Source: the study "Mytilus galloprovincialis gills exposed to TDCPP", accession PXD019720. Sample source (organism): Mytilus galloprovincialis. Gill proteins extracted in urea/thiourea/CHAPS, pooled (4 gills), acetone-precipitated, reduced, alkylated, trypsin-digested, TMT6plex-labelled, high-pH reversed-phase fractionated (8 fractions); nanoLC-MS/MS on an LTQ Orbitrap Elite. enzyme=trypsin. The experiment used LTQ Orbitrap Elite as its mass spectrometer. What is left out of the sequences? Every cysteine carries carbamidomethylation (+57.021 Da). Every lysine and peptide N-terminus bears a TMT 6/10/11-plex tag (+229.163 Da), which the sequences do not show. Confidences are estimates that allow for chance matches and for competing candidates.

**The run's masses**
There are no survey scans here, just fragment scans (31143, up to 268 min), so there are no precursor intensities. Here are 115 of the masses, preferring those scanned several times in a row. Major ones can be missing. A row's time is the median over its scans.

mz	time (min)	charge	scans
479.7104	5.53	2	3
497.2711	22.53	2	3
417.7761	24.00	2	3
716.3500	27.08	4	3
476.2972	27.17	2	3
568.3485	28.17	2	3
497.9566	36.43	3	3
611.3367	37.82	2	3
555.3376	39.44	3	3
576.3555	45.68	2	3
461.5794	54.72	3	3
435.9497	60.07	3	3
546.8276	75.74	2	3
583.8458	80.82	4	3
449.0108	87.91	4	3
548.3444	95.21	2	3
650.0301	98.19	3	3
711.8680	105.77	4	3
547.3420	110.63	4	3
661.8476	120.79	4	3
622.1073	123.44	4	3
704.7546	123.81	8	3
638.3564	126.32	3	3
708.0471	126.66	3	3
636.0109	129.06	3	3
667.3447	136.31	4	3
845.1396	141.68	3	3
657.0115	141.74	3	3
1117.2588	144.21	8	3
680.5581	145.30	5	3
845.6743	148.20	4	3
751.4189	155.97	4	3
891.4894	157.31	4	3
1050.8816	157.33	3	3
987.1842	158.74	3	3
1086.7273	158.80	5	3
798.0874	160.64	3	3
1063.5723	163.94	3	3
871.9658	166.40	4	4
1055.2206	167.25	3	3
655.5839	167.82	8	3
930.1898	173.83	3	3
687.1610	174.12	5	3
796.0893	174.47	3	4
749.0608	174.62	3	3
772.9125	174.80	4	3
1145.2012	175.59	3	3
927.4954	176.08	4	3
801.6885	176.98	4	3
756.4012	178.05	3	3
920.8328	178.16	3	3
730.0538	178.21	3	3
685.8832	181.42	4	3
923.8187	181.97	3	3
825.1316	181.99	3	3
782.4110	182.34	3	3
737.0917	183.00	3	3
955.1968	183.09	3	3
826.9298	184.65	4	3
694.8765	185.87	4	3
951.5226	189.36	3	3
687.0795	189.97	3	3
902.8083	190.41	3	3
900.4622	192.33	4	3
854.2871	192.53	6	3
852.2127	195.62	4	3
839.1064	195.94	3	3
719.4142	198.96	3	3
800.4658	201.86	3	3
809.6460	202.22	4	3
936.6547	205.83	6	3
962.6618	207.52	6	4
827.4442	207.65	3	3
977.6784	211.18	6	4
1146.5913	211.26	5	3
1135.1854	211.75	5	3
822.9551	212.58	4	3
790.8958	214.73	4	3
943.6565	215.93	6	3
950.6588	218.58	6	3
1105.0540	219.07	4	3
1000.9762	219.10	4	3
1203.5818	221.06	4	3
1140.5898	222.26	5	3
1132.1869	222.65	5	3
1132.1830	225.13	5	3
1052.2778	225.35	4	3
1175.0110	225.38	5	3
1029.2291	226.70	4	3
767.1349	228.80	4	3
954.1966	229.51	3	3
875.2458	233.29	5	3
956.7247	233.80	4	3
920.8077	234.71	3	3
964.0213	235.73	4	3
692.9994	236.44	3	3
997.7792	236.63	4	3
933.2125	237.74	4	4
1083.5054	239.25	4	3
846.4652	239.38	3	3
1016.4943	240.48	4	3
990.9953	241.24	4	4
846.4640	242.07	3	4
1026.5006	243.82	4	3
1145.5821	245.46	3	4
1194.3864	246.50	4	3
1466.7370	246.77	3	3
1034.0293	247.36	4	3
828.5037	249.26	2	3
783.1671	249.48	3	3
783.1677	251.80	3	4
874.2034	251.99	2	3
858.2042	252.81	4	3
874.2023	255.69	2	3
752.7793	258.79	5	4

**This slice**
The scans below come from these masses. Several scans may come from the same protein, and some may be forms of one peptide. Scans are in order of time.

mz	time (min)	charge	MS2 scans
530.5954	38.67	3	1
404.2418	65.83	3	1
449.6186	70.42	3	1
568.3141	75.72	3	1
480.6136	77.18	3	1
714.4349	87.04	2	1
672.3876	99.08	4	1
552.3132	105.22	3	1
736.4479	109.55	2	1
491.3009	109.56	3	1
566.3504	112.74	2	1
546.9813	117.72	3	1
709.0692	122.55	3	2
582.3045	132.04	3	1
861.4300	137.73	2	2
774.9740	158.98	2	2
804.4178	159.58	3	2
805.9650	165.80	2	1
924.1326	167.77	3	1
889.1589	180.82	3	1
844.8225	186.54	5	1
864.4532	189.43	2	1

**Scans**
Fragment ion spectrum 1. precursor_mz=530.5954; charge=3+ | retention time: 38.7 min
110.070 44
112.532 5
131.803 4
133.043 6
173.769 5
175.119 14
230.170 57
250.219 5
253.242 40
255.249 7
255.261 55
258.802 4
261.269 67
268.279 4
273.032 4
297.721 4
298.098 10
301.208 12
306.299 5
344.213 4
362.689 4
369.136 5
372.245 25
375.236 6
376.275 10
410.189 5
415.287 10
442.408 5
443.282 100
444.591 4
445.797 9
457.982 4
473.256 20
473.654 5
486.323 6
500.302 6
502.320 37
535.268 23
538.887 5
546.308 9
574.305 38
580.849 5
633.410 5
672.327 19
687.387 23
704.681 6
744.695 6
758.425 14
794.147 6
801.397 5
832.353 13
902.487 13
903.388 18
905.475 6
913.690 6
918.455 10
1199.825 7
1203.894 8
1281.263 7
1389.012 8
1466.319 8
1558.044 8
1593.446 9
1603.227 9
Marked peaks: 230.170 = tag ion; 110.070 = H immonium; 574.305 = b3; 535.268 = y4; 687.387 = b4; 473.256 = b2; 672.327 = y5; 903.388 = y7; 758.425 = b5; 175.119 = y1; 832.353 = y6; 918.455 = b6; 546.308 = a3; 133.043 = C(cam) immonium; 375.236 = y3; 369.136 = internal ACH; 344.213 = b1
Interpretation: NETIACHCTVR
Match confidence: 0.99

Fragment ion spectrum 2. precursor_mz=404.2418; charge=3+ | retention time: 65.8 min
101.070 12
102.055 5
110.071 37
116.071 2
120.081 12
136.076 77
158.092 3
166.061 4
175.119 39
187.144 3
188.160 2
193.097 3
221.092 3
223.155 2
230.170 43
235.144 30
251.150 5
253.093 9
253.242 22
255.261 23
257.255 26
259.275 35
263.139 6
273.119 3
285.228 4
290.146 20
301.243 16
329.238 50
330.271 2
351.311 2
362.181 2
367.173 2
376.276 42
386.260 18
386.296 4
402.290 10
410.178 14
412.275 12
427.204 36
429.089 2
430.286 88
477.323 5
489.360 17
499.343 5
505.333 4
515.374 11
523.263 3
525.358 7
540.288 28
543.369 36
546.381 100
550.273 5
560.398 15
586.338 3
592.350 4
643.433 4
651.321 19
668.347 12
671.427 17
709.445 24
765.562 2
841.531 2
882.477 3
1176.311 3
Marked peaks: 430.286 = b2; 329.238 = b1; 230.170 = tag ion; 175.119 = y1; 110.071 = H immonium; 427.204 = y3; 543.369 = b3; 540.288 = y4; 290.146 = y2; 651.321 = y5-NH3; 671.427 = b4; 301.243 = a1; 410.178 = y3-NH3; 101.070 = Q immonium; 668.347 = y5; 412.275 = b2-H2O; 515.374 = a3; 402.290 = a2; 253.093 = internal HD; 525.358 = b3-H2O; 251.150 = internal IH; 643.433 = a4; 158.092 = y1-NH3; 523.263 = y4-NH3; 882.477 = y7; 273.119 = y2-NH3; 223.155 = internal IH-CO
Interpretation: VTLQIHDR
Match confidence: 0.99

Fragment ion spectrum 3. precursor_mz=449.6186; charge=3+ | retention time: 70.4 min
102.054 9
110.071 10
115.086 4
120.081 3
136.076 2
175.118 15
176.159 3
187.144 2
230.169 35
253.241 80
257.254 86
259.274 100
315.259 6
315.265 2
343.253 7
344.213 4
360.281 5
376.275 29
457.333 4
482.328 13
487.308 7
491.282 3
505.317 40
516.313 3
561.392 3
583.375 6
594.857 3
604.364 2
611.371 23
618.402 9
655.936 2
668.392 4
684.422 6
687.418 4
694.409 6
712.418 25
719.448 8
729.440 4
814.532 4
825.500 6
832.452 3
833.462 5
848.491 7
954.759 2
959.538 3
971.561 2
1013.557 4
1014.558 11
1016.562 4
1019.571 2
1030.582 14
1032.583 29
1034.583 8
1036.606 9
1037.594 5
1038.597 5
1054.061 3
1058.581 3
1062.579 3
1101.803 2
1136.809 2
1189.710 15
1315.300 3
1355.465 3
Marked peaks: 505.317 = y2; 230.169 = tag ion; 376.275 = y1; 712.418 = b4-NH3; 611.371 = b3-NH3; 482.328 = b2-NH3; 618.402 = y3; 102.054 = E immonium; 719.448 = y4; 487.308 = y2-H2O; 343.253 = b1; 848.491 = y5; 825.500 = b5-NH3; 315.259 = a1; 729.440 = b4; 971.561 = b6
Interpretation: LRETIEK
Match confidence: 0.90
Next best: LRETLEK (prob. 0.05)
These differ only by I and L, which have the same mass.

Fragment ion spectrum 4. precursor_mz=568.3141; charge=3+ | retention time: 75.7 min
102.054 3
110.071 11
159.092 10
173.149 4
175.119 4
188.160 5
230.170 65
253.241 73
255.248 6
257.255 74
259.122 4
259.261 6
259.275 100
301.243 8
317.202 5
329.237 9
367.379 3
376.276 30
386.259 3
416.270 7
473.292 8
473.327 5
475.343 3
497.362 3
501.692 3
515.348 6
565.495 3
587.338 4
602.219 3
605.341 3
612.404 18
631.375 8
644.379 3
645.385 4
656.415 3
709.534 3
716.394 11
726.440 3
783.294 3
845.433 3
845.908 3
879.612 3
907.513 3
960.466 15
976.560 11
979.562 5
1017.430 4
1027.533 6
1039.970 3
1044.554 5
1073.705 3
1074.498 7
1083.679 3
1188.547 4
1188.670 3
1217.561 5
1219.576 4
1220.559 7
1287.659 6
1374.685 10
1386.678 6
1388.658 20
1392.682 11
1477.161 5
Marked peaks: 230.170 = tag ion; 376.276 = y1; 612.404 = y3-NH3; 960.466 = b7; 716.394 = b5; 159.092 = W immonium; 1374.685 = y10; 329.237 = b1; 473.292 = b3; 301.243 = a1; 1074.498 = b8; 416.270 = b2; 515.348 = y2-NH3; 1027.533 = y7-NH3; 1287.659 = y9; 1044.554 = y7; 102.054 = E immonium; 845.433 = b6; 726.440 = y4-NH3
Interpretation: VSGWGEDNPRK
Match confidence: 0.99

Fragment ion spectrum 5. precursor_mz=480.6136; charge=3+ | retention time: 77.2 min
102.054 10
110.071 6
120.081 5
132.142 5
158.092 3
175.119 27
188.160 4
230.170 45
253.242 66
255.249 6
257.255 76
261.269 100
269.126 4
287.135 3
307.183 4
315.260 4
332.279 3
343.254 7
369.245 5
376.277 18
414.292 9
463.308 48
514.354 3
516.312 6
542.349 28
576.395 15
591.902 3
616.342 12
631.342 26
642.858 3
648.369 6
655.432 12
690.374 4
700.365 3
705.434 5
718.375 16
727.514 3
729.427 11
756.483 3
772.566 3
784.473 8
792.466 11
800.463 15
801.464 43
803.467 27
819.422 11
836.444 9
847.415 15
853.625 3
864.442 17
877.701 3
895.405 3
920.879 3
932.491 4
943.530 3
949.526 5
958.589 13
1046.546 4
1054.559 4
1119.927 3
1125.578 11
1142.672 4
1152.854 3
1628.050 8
Marked peaks: 463.308 = y2; 230.170 = tag ion; 631.342 = b3-NH3; 376.277 = y1; 864.442 = b5; 718.375 = b4-NH3; 847.415 = b5-NH3; 576.395 = y3; 792.466 = y5; 102.054 = E immonium; 836.444 = a5; 648.369 = b3; 516.312 = b2-NH3; 705.434 = y4; 120.081 = F immonium; 1054.559 = y7; 1046.546 = b7-H2O
Interpretation: RFDSELSK
Match confidence: 0.99

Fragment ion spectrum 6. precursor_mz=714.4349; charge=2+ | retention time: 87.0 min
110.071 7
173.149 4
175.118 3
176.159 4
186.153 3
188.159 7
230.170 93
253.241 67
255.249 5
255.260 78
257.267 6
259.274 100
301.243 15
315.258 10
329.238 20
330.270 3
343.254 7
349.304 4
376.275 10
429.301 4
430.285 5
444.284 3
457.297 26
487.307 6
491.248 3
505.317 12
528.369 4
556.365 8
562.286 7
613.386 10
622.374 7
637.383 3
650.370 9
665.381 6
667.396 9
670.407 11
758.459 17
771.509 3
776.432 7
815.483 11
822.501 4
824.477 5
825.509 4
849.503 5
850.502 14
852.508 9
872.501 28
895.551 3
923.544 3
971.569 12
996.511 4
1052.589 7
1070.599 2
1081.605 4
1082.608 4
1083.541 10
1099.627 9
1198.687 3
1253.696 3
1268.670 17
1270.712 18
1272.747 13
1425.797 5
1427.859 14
Marked peaks: 230.170 = tag ion; 872.501 = y7; 457.297 = b2; 329.238 = b1; 758.459 = y5; 301.243 = a1; 1427.859 = precursor; 505.317 = y2; 971.569 = y8; 815.483 = y6; 670.407 = b5; 613.386 = b4; 376.275 = y1; 1099.627 = y9; 556.365 = b3; 1052.589 = b9; 487.307 = y2-H2O; 824.477 = b7; 528.369 = a3; 1082.608 = y9-NH3; 429.301 = a2; 895.551 = a8; 923.544 = b8
Interpretation: VQVGGPGVEK
Match confidence: 0.99

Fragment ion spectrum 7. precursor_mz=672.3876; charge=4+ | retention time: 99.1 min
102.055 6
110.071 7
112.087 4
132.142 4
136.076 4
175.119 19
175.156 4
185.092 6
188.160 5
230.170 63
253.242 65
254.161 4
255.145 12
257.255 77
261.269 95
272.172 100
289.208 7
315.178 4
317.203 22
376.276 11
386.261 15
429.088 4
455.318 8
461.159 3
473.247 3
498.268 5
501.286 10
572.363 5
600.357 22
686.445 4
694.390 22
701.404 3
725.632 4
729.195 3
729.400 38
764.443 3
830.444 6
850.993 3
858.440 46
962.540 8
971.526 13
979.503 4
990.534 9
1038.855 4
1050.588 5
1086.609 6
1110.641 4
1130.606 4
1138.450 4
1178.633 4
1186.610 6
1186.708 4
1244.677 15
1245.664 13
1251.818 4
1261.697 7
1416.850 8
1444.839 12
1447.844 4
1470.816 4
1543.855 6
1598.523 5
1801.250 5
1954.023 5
Marked peaks: 272.172 = y2; 230.170 = tag ion; 858.440 = b6; 729.400 = b5; 694.390 = y6; 317.203 = b1; 600.357 = b4; 175.119 = y1; 1244.677 = y11-NH3; 386.261 = a2; 971.526 = b7; 255.145 = y2-NH3; 501.286 = b3; 455.318 = internal PK; 289.208 = a1; 1261.697 = y11; 185.092 = internal PS; 102.055 = E immonium; 830.444 = a6; 498.268 = y4; 572.363 = a4; 112.087 = R-NH3 immonium; 254.161 = y2-H2O; 701.404 = a5
Interpretation: SPSVEELPKPQSVRPVPEPR
Match confidence: 0.99

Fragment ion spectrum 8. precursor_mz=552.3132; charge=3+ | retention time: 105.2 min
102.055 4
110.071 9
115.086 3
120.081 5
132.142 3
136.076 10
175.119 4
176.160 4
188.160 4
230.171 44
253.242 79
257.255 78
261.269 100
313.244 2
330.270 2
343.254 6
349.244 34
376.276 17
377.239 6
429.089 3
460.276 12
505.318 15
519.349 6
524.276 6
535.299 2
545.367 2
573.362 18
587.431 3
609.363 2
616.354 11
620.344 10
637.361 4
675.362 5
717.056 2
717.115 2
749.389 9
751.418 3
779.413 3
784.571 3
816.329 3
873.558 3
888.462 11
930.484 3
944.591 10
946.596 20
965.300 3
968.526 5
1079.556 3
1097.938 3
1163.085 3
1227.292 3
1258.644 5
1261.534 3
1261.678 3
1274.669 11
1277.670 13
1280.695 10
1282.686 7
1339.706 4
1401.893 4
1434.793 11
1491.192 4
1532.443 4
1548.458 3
Marked peaks: 230.171 = tag ion; 349.244 = a1; 573.362 = b3-CH4SO; 376.276 = y1; 505.318 = y2; 460.276 = b2-CH4SO; 888.462 = y5-NH3; 620.344 = y3; 749.389 = y4; 377.239 = b1; 524.276 = b2; 120.081 = F immonium; 637.361 = b3; 102.055 = E immonium; 1261.678 = y8-NH3; 609.363 = a3
Interpretation: FM[Oxidation]ILREDEK
Match confidence: 0.99

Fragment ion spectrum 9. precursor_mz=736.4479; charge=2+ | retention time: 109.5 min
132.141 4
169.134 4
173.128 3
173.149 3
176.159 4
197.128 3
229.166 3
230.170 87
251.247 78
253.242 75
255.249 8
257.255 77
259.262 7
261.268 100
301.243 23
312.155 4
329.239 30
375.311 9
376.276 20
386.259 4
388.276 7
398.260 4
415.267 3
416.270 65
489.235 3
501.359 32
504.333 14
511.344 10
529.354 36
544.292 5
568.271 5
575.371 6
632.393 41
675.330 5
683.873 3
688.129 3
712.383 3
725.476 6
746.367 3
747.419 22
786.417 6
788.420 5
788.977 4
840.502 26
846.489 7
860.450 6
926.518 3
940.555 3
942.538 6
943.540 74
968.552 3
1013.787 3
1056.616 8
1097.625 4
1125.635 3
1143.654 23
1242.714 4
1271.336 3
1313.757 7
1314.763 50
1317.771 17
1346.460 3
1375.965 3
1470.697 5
Marked peaks: 230.170 = tag ion; 943.540 = y7; 416.270 = b2; 632.393 = y4; 529.354 = b3; 501.359 = a3; 329.239 = b1; 840.502 = b6; 301.243 = a1; 1143.654 = y9; 747.419 = y5; 376.276 = y1; 504.333 = y2; 511.344 = b3-H2O; 1056.616 = y8; 388.276 = a2; 846.489 = y6; 575.371 = y3; 725.476 = b5; 568.271 = internal PVDGAQ; 312.155 = internal PVD; 398.260 = b2-H2O; 169.134 = internal PV-CO; 1125.635 = y9-H2O; 968.552 = b8; 197.128 = internal PV; 926.518 = y7-NH3
Interpretation: VSLPVDGAQK
Match confidence: 0.99

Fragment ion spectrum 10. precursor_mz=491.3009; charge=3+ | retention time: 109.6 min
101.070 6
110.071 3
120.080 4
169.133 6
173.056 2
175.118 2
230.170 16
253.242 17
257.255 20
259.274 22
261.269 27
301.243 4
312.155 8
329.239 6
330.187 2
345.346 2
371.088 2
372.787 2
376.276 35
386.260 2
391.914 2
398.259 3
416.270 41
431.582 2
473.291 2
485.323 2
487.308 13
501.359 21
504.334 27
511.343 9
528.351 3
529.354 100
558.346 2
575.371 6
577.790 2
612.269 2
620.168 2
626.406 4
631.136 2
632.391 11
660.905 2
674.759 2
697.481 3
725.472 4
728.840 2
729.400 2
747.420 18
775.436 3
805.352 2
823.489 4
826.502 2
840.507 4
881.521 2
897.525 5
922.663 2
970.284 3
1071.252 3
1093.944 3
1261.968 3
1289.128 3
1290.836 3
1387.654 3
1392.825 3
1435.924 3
Same neutral mass as scan 9, in a different charge state and at about the same time. The peaks in common include scan 9's b3, b5, b6, y1, y2, y3, y4 and y5.
Marked peaks: 529.354 = b3; 416.270 = b2; 376.276 = y1; 504.334 = y2; 501.359 = a3; 747.420 = y5; 230.170 = tag ion; 487.308 = y2-NH3; 632.391 = y4; 511.343 = b3-H2O; 312.155 = internal PVD; 101.070 = Q immonium; 329.239 = b1; 575.371 = y3; 897.525 = b7; 626.406 = b4; 840.507 = b6; 301.243 = a1; 725.472 = b5; 697.481 = a5; 398.259 = b2-H2O; 173.056 = internal DG; 558.346 = y3-NH3
Interpretation: VSLPVDGAQK
Match confidence: 0.99

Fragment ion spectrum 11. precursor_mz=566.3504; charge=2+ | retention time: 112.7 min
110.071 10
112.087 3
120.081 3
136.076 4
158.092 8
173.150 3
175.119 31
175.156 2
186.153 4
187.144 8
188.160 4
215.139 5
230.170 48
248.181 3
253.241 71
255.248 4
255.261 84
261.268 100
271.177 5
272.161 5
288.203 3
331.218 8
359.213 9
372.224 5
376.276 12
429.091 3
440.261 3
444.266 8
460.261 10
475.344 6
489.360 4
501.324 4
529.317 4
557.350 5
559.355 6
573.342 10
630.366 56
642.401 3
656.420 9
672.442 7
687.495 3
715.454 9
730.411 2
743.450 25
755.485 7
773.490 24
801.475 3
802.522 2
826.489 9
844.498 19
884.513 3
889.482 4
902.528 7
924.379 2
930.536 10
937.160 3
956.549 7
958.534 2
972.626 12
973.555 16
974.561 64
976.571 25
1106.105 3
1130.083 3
Marked peaks: 630.366 = b4; 230.170 = tag ion; 175.119 = y1; 743.450 = b5; 773.490 = y7; 844.498 = b6; 460.261 = b2; 573.342 = b3; 359.213 = b1; 715.454 = a5; 826.489 = b6-H2O; 158.092 = y1-NH3; 331.218 = a1; 755.485 = y7-H2O; 672.442 = y6; 559.355 = y5; 557.350 = precursor-H2O 2+; 271.177 = y2-NH3; 372.224 = y3-NH3; 272.161 = internal TLG; 288.203 = y2; 112.087 = R-NH3 immonium
Interpretation: ETLGLTLR
Match confidence: 0.99

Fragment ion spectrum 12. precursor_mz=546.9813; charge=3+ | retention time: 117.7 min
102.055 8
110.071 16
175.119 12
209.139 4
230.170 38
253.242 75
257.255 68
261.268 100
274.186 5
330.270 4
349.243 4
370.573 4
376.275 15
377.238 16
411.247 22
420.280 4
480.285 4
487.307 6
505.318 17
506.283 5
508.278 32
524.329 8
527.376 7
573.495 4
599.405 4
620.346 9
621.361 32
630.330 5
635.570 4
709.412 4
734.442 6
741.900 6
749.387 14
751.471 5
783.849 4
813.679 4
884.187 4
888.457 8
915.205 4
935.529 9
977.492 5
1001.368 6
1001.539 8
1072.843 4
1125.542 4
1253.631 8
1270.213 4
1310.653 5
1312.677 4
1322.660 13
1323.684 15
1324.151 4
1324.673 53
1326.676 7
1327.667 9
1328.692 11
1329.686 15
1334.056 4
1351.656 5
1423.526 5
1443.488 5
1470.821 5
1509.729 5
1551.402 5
Compared with scan 8, the neutral mass is about 16.00 Da lighter. The peaks in common include that scan's b1, y1, y2, y3 and y4. Moved by the same mass: scan 8's b2 to 508.278, b3 to 621.361.
Marked peaks: 230.170 = tag ion; 508.278 = b2; 621.361 = b3; 505.318 = y2; 377.238 = b1; 376.275 = y1; 749.387 = y4; 620.346 = y3; 888.457 = y5-NH3; 1001.539 = y6-NH3; 102.055 = E immonium; 734.442 = b4; 487.307 = y2-H2O; 349.243 = a1; 480.285 = a2
Interpretation: FMILREDEK
Match confidence: 0.99

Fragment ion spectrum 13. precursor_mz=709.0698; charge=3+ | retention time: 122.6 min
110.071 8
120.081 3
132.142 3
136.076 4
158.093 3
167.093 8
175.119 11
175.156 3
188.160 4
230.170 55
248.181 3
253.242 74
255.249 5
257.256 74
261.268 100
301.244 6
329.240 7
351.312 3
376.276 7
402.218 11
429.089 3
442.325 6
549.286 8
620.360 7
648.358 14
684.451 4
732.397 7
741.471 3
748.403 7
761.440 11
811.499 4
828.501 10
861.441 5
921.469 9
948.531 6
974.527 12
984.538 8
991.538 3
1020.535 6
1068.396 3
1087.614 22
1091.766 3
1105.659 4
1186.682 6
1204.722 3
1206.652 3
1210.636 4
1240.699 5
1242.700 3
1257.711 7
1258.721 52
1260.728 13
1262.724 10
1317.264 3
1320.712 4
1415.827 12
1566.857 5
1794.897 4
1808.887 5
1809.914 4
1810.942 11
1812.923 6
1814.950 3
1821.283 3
Marked peaks: 230.170 = tag ion; 648.358 = b4; 761.440 = b5; 402.218 = b2; 921.469 = b6; 549.286 = b3; 620.360 = a4; 376.276 = y1; 748.403 = y4; 1020.535 = b7; 1105.659 = y5; 120.081 = F immonium; 1204.722 = y6
Interpretation: GDFVLCVKEENK
Match confidence: 0.90

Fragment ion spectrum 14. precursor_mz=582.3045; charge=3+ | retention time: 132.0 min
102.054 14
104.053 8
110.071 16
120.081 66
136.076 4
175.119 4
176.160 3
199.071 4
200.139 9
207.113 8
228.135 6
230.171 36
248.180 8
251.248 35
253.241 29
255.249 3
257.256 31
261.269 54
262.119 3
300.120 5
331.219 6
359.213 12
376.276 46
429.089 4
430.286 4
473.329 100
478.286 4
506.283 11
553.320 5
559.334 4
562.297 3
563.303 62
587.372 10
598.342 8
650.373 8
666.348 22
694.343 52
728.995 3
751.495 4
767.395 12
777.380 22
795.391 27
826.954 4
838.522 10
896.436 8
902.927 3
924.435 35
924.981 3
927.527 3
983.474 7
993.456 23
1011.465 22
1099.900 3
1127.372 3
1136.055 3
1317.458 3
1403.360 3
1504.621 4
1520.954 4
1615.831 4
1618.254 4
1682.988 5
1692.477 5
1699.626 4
Marked peaks: 473.329 = y2; 120.081 = F immonium; 563.303 = b3; 694.343 = b4; 376.276 = y1; 230.171 = tag ion; 924.435 = b6; 795.391 = b5; 993.456 = b7-H2O; 1011.465 = b7; 666.348 = a4; 777.380 = b5-H2O; 102.054 = E immonium; 359.213 = b1; 767.395 = a5; 506.283 = b2; 587.372 = y3; 896.436 = a6; 104.053 = M immonium; 983.474 = a7; 331.219 = a1; 478.286 = a2; 262.119 = internal FN
Interpretation: EFGMTESFNPK
Match confidence: 0.99

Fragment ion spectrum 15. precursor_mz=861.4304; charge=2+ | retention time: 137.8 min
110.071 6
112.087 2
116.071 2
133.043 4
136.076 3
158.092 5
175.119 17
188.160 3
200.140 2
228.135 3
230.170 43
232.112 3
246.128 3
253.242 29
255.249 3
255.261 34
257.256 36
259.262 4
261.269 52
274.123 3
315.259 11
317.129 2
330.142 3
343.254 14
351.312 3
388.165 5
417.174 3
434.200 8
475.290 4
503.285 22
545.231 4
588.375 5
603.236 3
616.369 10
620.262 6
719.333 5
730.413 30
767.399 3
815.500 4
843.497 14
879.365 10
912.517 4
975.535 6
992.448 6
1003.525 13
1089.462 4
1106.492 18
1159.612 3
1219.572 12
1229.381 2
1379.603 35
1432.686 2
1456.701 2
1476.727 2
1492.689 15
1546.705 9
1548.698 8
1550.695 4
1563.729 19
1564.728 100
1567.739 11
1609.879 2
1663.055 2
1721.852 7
Marked peaks: 230.170 = tag ion; 1379.603 = y12; 730.413 = b4; 503.285 = b2; 1106.492 = y10; 175.119 = y1; 343.254 = b1; 843.497 = b5; 1003.525 = b6; 1219.572 = y11; 315.259 = a1; 879.365 = y8; 616.369 = b3; 434.200 = y4; 1721.852 = precursor; 992.448 = y9; 975.535 = a6; 620.262 = y6; 719.333 = y7; 158.092 = y1-NH3; 388.165 = internal CIN; 588.375 = a3; 133.043 = C(cam) immonium; 815.500 = a5; 475.290 = a2; 1089.462 = y10-NH3; 545.231 = y5-H2O; 1159.612 = b8; 417.174 = y4-NH3; 330.142 = y3-NH3; 603.236 = y6-NH3; 112.087 = R-NH3 immonium; 317.129 = internal CVG
Interpretation: LCINICVGESGDR
Match confidence: 0.99

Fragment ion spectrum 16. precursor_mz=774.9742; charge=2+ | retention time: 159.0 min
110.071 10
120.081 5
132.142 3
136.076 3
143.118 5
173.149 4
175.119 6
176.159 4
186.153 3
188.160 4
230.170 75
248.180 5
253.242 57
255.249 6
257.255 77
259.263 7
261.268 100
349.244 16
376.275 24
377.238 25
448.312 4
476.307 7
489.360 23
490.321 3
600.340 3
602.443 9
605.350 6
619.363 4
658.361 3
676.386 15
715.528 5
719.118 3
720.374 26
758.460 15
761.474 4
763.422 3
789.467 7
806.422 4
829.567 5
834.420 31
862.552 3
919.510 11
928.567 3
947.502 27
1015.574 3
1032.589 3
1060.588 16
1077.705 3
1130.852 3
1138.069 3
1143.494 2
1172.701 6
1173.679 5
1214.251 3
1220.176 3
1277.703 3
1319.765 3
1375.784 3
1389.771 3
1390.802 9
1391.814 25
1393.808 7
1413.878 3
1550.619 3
Marked peaks: 230.170 = tag ion; 834.420 = b5; 947.502 = b6; 720.374 = b4; 377.238 = b1; 376.275 = y1; 489.360 = y2; 349.244 = a1; 1060.588 = b7; 919.510 = a6; 602.443 = y3; 476.307 = b2; 605.350 = b3; 1172.701 = y8; 715.528 = y4; 120.081 = F immonium; 1173.679 = b8; 829.567 = y5; 806.422 = a5; 448.312 = a2; 1032.589 = a7
Interpretation: FVEDNLILK
Match confidence: 0.99

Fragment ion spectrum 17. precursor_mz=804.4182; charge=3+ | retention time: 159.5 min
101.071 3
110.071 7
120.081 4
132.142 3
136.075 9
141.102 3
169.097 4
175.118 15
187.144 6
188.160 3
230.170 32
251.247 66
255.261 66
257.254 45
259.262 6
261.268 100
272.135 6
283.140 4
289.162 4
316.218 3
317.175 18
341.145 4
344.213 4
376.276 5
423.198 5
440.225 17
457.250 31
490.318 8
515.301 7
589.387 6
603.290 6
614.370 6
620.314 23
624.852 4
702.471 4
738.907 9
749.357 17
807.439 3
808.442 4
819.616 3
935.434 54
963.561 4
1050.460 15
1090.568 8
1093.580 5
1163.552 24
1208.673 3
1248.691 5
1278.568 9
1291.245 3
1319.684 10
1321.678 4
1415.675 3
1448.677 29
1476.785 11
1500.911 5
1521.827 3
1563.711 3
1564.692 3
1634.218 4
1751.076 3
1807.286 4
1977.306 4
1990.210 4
Marked peaks: 935.434 = y7; 230.170 = tag ion; 457.250 = y4; 1448.677 = y12; 1163.552 = y9; 620.314 = y5; 440.225 = y4-NH3; 749.357 = y6; 175.118 = y1; 1050.460 = y8; 1278.568 = y10; 738.907 = b9 2+; 136.075 = Y immonium; 272.135 = y2-NH3; 603.290 = y5-NH3; 1248.691 = b7; 963.561 = b4; 283.140 = internal PAN; 344.213 = b1; 120.081 = F immonium; 624.852 = b7 2+; 289.162 = y2; 316.218 = a1; 1563.711 = y13
Interpretation: NKFDGLDLDWEYPANR
Match confidence: 0.99

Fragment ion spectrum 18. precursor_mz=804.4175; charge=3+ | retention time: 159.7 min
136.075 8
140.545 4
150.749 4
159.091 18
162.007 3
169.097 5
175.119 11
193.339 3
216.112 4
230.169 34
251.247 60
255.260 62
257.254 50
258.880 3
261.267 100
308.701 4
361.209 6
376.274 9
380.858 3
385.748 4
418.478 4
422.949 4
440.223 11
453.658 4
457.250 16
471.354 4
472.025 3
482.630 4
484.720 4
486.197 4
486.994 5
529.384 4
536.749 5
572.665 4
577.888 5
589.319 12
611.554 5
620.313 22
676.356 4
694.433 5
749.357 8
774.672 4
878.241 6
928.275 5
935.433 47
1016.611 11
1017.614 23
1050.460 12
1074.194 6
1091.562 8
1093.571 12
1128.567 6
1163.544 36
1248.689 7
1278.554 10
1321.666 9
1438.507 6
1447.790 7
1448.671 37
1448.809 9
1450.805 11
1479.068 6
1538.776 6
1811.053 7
The same precursor as scan 17 and at about the same time. Recurring here: scan 17's y1, y4, y5, y6, y7, y8, y9 and y12.
Marked peaks: 935.433 = y7; 1448.671 = y12; 1163.544 = y9; 230.169 = tag ion; 620.313 = y5; 159.091 = W immonium; 457.250 = y4; 1050.460 = y8; 175.119 = y1; 440.223 = y4-NH3; 749.357 = y6; 136.075 = Y immonium; 1248.689 = b7
Interpretation: NKFDGLDLDWEYPANR
Match confidence: 0.99

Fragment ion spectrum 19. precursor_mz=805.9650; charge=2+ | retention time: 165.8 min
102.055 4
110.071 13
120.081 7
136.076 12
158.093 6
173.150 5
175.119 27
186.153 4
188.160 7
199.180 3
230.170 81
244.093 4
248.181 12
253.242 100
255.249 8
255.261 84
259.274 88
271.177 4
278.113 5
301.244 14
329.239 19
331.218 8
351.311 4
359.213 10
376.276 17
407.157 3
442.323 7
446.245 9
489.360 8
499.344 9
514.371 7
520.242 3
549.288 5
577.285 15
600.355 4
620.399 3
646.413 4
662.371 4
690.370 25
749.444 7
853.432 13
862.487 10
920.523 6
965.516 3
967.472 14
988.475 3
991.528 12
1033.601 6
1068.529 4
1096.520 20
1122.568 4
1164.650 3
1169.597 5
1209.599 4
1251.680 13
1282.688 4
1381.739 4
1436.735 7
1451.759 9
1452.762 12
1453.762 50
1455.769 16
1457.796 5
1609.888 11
Marked peaks: 230.170 = tag ion; 329.239 = b1; 376.276 = y1; 301.244 = a1; 991.528 = b7; 862.487 = b6; 499.344 = b3; 489.360 = y2; 442.323 = b2; 749.444 = y4; 120.081 = F immonium; 1169.597 = y8; 1122.568 = b8; 646.413 = b4; 102.055 = E immonium; 1282.688 = y9; 965.516 = y6; 620.399 = y3
Interpretation: VLGFTDEMIK
Match confidence: 0.90

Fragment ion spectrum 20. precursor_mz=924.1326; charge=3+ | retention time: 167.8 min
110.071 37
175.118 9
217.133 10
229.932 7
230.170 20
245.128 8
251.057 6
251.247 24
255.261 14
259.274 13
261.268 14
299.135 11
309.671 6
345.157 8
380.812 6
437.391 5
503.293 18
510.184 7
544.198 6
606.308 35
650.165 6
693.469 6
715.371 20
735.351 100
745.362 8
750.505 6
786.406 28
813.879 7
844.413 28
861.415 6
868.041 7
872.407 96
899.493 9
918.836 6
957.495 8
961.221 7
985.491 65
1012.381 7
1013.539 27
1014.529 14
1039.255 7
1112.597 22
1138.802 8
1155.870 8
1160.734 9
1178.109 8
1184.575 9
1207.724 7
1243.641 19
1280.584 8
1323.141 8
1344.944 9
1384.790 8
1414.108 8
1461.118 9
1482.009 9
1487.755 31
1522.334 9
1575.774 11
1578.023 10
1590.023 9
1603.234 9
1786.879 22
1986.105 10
Marked peaks: 735.351 = b4; 872.407 = b5; 985.491 = b6; 110.071 = H immonium; 606.308 = b3; 1487.755 = y14; 786.406 = y8; 844.413 = a5; 1013.539 = y10; 1112.597 = y11; 230.170 = tag ion; 715.371 = y7; 1243.641 = y12; 503.293 = y5; 299.135 = internal PNS; 217.133 = internal PF-CO; 899.493 = y9; 175.118 = y1; 345.157 = internal MVN; 957.495 = a6; 245.128 = internal PF
Interpretation: FNDEHIPNSPFMVNIAPDSGLAR
Match confidence: 0.99

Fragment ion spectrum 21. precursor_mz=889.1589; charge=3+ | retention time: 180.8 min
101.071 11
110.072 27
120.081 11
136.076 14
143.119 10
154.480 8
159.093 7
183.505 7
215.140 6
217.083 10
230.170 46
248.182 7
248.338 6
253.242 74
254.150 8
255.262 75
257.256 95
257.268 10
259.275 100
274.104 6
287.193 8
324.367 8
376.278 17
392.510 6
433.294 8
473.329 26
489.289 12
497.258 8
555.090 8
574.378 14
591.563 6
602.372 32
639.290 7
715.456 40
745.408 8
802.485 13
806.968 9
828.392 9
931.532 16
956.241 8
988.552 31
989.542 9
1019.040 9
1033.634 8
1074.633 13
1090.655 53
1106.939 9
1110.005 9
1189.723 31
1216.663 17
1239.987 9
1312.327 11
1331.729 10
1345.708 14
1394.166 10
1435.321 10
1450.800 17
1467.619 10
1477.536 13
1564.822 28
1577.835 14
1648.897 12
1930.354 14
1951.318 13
Marked peaks: 1090.655 = y7; 230.170 = tag ion; 715.456 = b5; 602.372 = b4; 1189.723 = y8; 988.552 = b8; 1564.822 = y11; 473.329 = y2; 1216.663 = b10; 376.278 = y1; 931.532 = b7; 574.378 = a4; 1345.708 = b11; 136.076 = Y immonium; 802.485 = b6; 489.289 = b3; 101.071 = Q immonium; 287.193 = b1; 1033.634 = y6; 274.104 = internal SEG
Interpretation: GTTLLSEGIDEMVGIQYRPK
Match confidence: 0.99

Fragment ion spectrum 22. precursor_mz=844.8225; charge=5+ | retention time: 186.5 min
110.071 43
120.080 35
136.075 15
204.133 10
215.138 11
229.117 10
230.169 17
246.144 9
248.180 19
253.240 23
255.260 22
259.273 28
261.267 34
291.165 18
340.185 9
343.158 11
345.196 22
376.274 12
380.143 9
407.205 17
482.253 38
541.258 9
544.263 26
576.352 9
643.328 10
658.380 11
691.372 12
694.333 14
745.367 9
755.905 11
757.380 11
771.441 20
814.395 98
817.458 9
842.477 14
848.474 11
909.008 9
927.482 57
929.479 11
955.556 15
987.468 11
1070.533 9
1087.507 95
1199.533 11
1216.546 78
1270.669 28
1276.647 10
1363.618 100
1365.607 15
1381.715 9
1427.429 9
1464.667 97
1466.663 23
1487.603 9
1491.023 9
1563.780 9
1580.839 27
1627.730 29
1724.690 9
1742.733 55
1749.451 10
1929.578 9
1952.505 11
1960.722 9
Marked peaks: 1363.618 = y11; 814.395 = y7; 1464.667 = y12; 1087.507 = y9; 1216.546 = y10; 927.482 = y8; 110.071 = H immonium; 482.253 = b2; 120.080 = F immonium; 1627.730 = y13; 1580.839 = b10; 544.263 = y4; 345.196 = b1; 230.169 = tag ion; 407.205 = y3; 136.075 = Y immonium; 694.333 = b4; 691.372 = b8 2+; 757.380 = y6; 215.138 = internal LT; 1199.533 = y10-NH3; 343.158 = internal DGGL; 643.328 = y5; 229.117 = internal VE; 380.143 = internal DYT
Interpretation: DHPDKTTQQALVELTDGGLDYTFECIGNVHTMR
Match confidence: 0.99

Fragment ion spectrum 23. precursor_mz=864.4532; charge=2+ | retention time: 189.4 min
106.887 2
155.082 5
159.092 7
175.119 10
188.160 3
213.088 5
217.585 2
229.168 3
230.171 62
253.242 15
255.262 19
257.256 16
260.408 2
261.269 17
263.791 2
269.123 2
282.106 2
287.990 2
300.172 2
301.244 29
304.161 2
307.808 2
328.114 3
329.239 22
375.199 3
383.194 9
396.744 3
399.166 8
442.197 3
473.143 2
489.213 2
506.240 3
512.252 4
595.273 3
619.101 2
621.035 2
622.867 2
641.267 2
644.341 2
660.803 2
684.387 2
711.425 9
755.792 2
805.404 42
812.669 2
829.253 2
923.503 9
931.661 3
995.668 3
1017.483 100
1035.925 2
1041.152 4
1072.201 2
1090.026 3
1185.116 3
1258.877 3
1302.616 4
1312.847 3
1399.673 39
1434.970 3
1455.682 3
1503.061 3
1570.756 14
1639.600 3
Marked peaks: 1017.483 = y8; 230.171 = tag ion; 805.404 = y6; 1399.673 = y12; 301.244 = a1; 329.239 = b1; 175.119 = y1; 923.503 = b7; 383.194 = internal PGLD; 711.425 = b5; 399.166 = internal PDW; 159.092 = W immonium; 155.082 = internal PG; 213.088 = internal DP; 1302.616 = y11; 512.252 = internal PDWL; 506.240 = y4; 595.273 = internal PGLDPD; 328.114 = internal DPD; 375.199 = y3; 304.161 = y2; 489.213 = y4-NH3; 300.172 = internal WL
Interpretation: VPGLDPDWLMAER
Match confidence: 0.99

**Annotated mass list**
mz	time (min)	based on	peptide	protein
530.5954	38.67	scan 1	NETIACHCTVR	Large subunit ribosomal protein L11e (A0A8B6DFD0)
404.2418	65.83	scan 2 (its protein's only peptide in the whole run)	VTLQIHDR	Vitamin D3 24-hydroxylase (A0A8B6E6F6) (rests on one peptide)
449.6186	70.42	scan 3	LRETIEK	Filamin (A0A8B6H907)
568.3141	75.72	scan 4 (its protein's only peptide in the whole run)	VSGWGEDNPRK	Intraflagellar transport protein 43 (A0A8B6H4N7) (rests on one peptide)
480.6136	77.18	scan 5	RFDSELSK	Myosin XVIII (A0A8B6FHP7)
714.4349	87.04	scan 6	VQVGGPGVEK	Filamin (A0A8B6H907)
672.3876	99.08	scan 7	SPSVEELPKPQSVRPVPEPR	Myosin XVIII (A0A8B6FHP7)
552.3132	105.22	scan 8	FM[Oxidation]ILREDEK	Uncharacterized protein (A0A8B6CCQ9)
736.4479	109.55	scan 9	VSLPVDGAQK	Uncharacterized protein (A0A8B6CCQ9)
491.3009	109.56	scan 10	VSLPVDGAQK	Uncharacterized protein (A0A8B6CCQ9)
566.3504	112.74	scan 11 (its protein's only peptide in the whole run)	ETLGLTLR	HSPA12A (rests on one peptide)
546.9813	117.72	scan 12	FMILREDEK	Uncharacterized protein (A0A8B6CCQ9)
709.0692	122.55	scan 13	GDFVLCVKEENK	Proto-oncogene C-crk (A0A8B6EKI7)
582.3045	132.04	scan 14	EFGMTESFNPK	S-(hydroxymethyl)glutathione dehydrogenase (A0A8B6GYI0)
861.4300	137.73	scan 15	LCINICVGESGDR	Large subunit ribosomal protein L11e (A0A8B6DFD0)
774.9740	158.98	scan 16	FVEDNLILK	3-phosphoinositide-dependent protein kinase 1 (A0A8B6HLU0)
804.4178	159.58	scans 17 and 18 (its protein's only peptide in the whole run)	NKFDGLDLDWEYPANR	Chitinase (A0A8B6E560) (rests on one peptide)
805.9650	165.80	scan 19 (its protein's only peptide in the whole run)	VLGFTDEMIK	Lipocalin/cytosolic fatty-acid binding domain-containing protein (A0A8B6DQX4) (rests on one peptide)
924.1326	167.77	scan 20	FNDEHIPNSPFMVNIAPDSGLAR	Filamin (A0A8B6H907)
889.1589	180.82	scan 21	GTTLLSEGIDEMVGIQYRPK	U5 small nuclear ribonucleoprotein 200 kDa helicase (A0A8B6CVL6)
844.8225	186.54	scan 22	DHPDKTTQQALVELTDGGLDYTFECIGNVHTMR	S-(hydroxymethyl)glutathione dehydrogenase (A0A8B6GYI0)
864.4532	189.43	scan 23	VPGLDPDWLMAER	Endophilin-B (A0A8B6EMN7)

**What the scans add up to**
- Scans 1 and 15: 2 peptides of Large subunit ribosomal protein L11e (MGAL_10B041348, A0A8B6DFD0). These scans cover residues 19-31 and 64-74 of its 177 residues.
- Scans 3, 6 and 20: 3 peptides of Filamin (MGAL_10B076693, A0A8B6H907). These scans cover residues 354-360, 455-464 and 525-547 of its 855 residues.
- Scans 5 and 7: 2 peptides of Myosin XVIII (MGAL_10B019248, A0A8B6FHP7). These scans cover residues 97-116 and 1458-1465 of its 1789 residues.
- Scans 8, 9, 10 and 12: 2 peptides of Uncharacterized protein (MGAL_10B009236, A0A8B6CCQ9). These scans cover residues 46-55 and 59-67 of its 119 residues.
- Scans 14 and 22: 2 peptides of S-(hydroxymethyl)glutathione dehydrogenase (MGAL_10B056466, A0A8B6GYI0). These scans cover residues 242-285 of its 384 residues.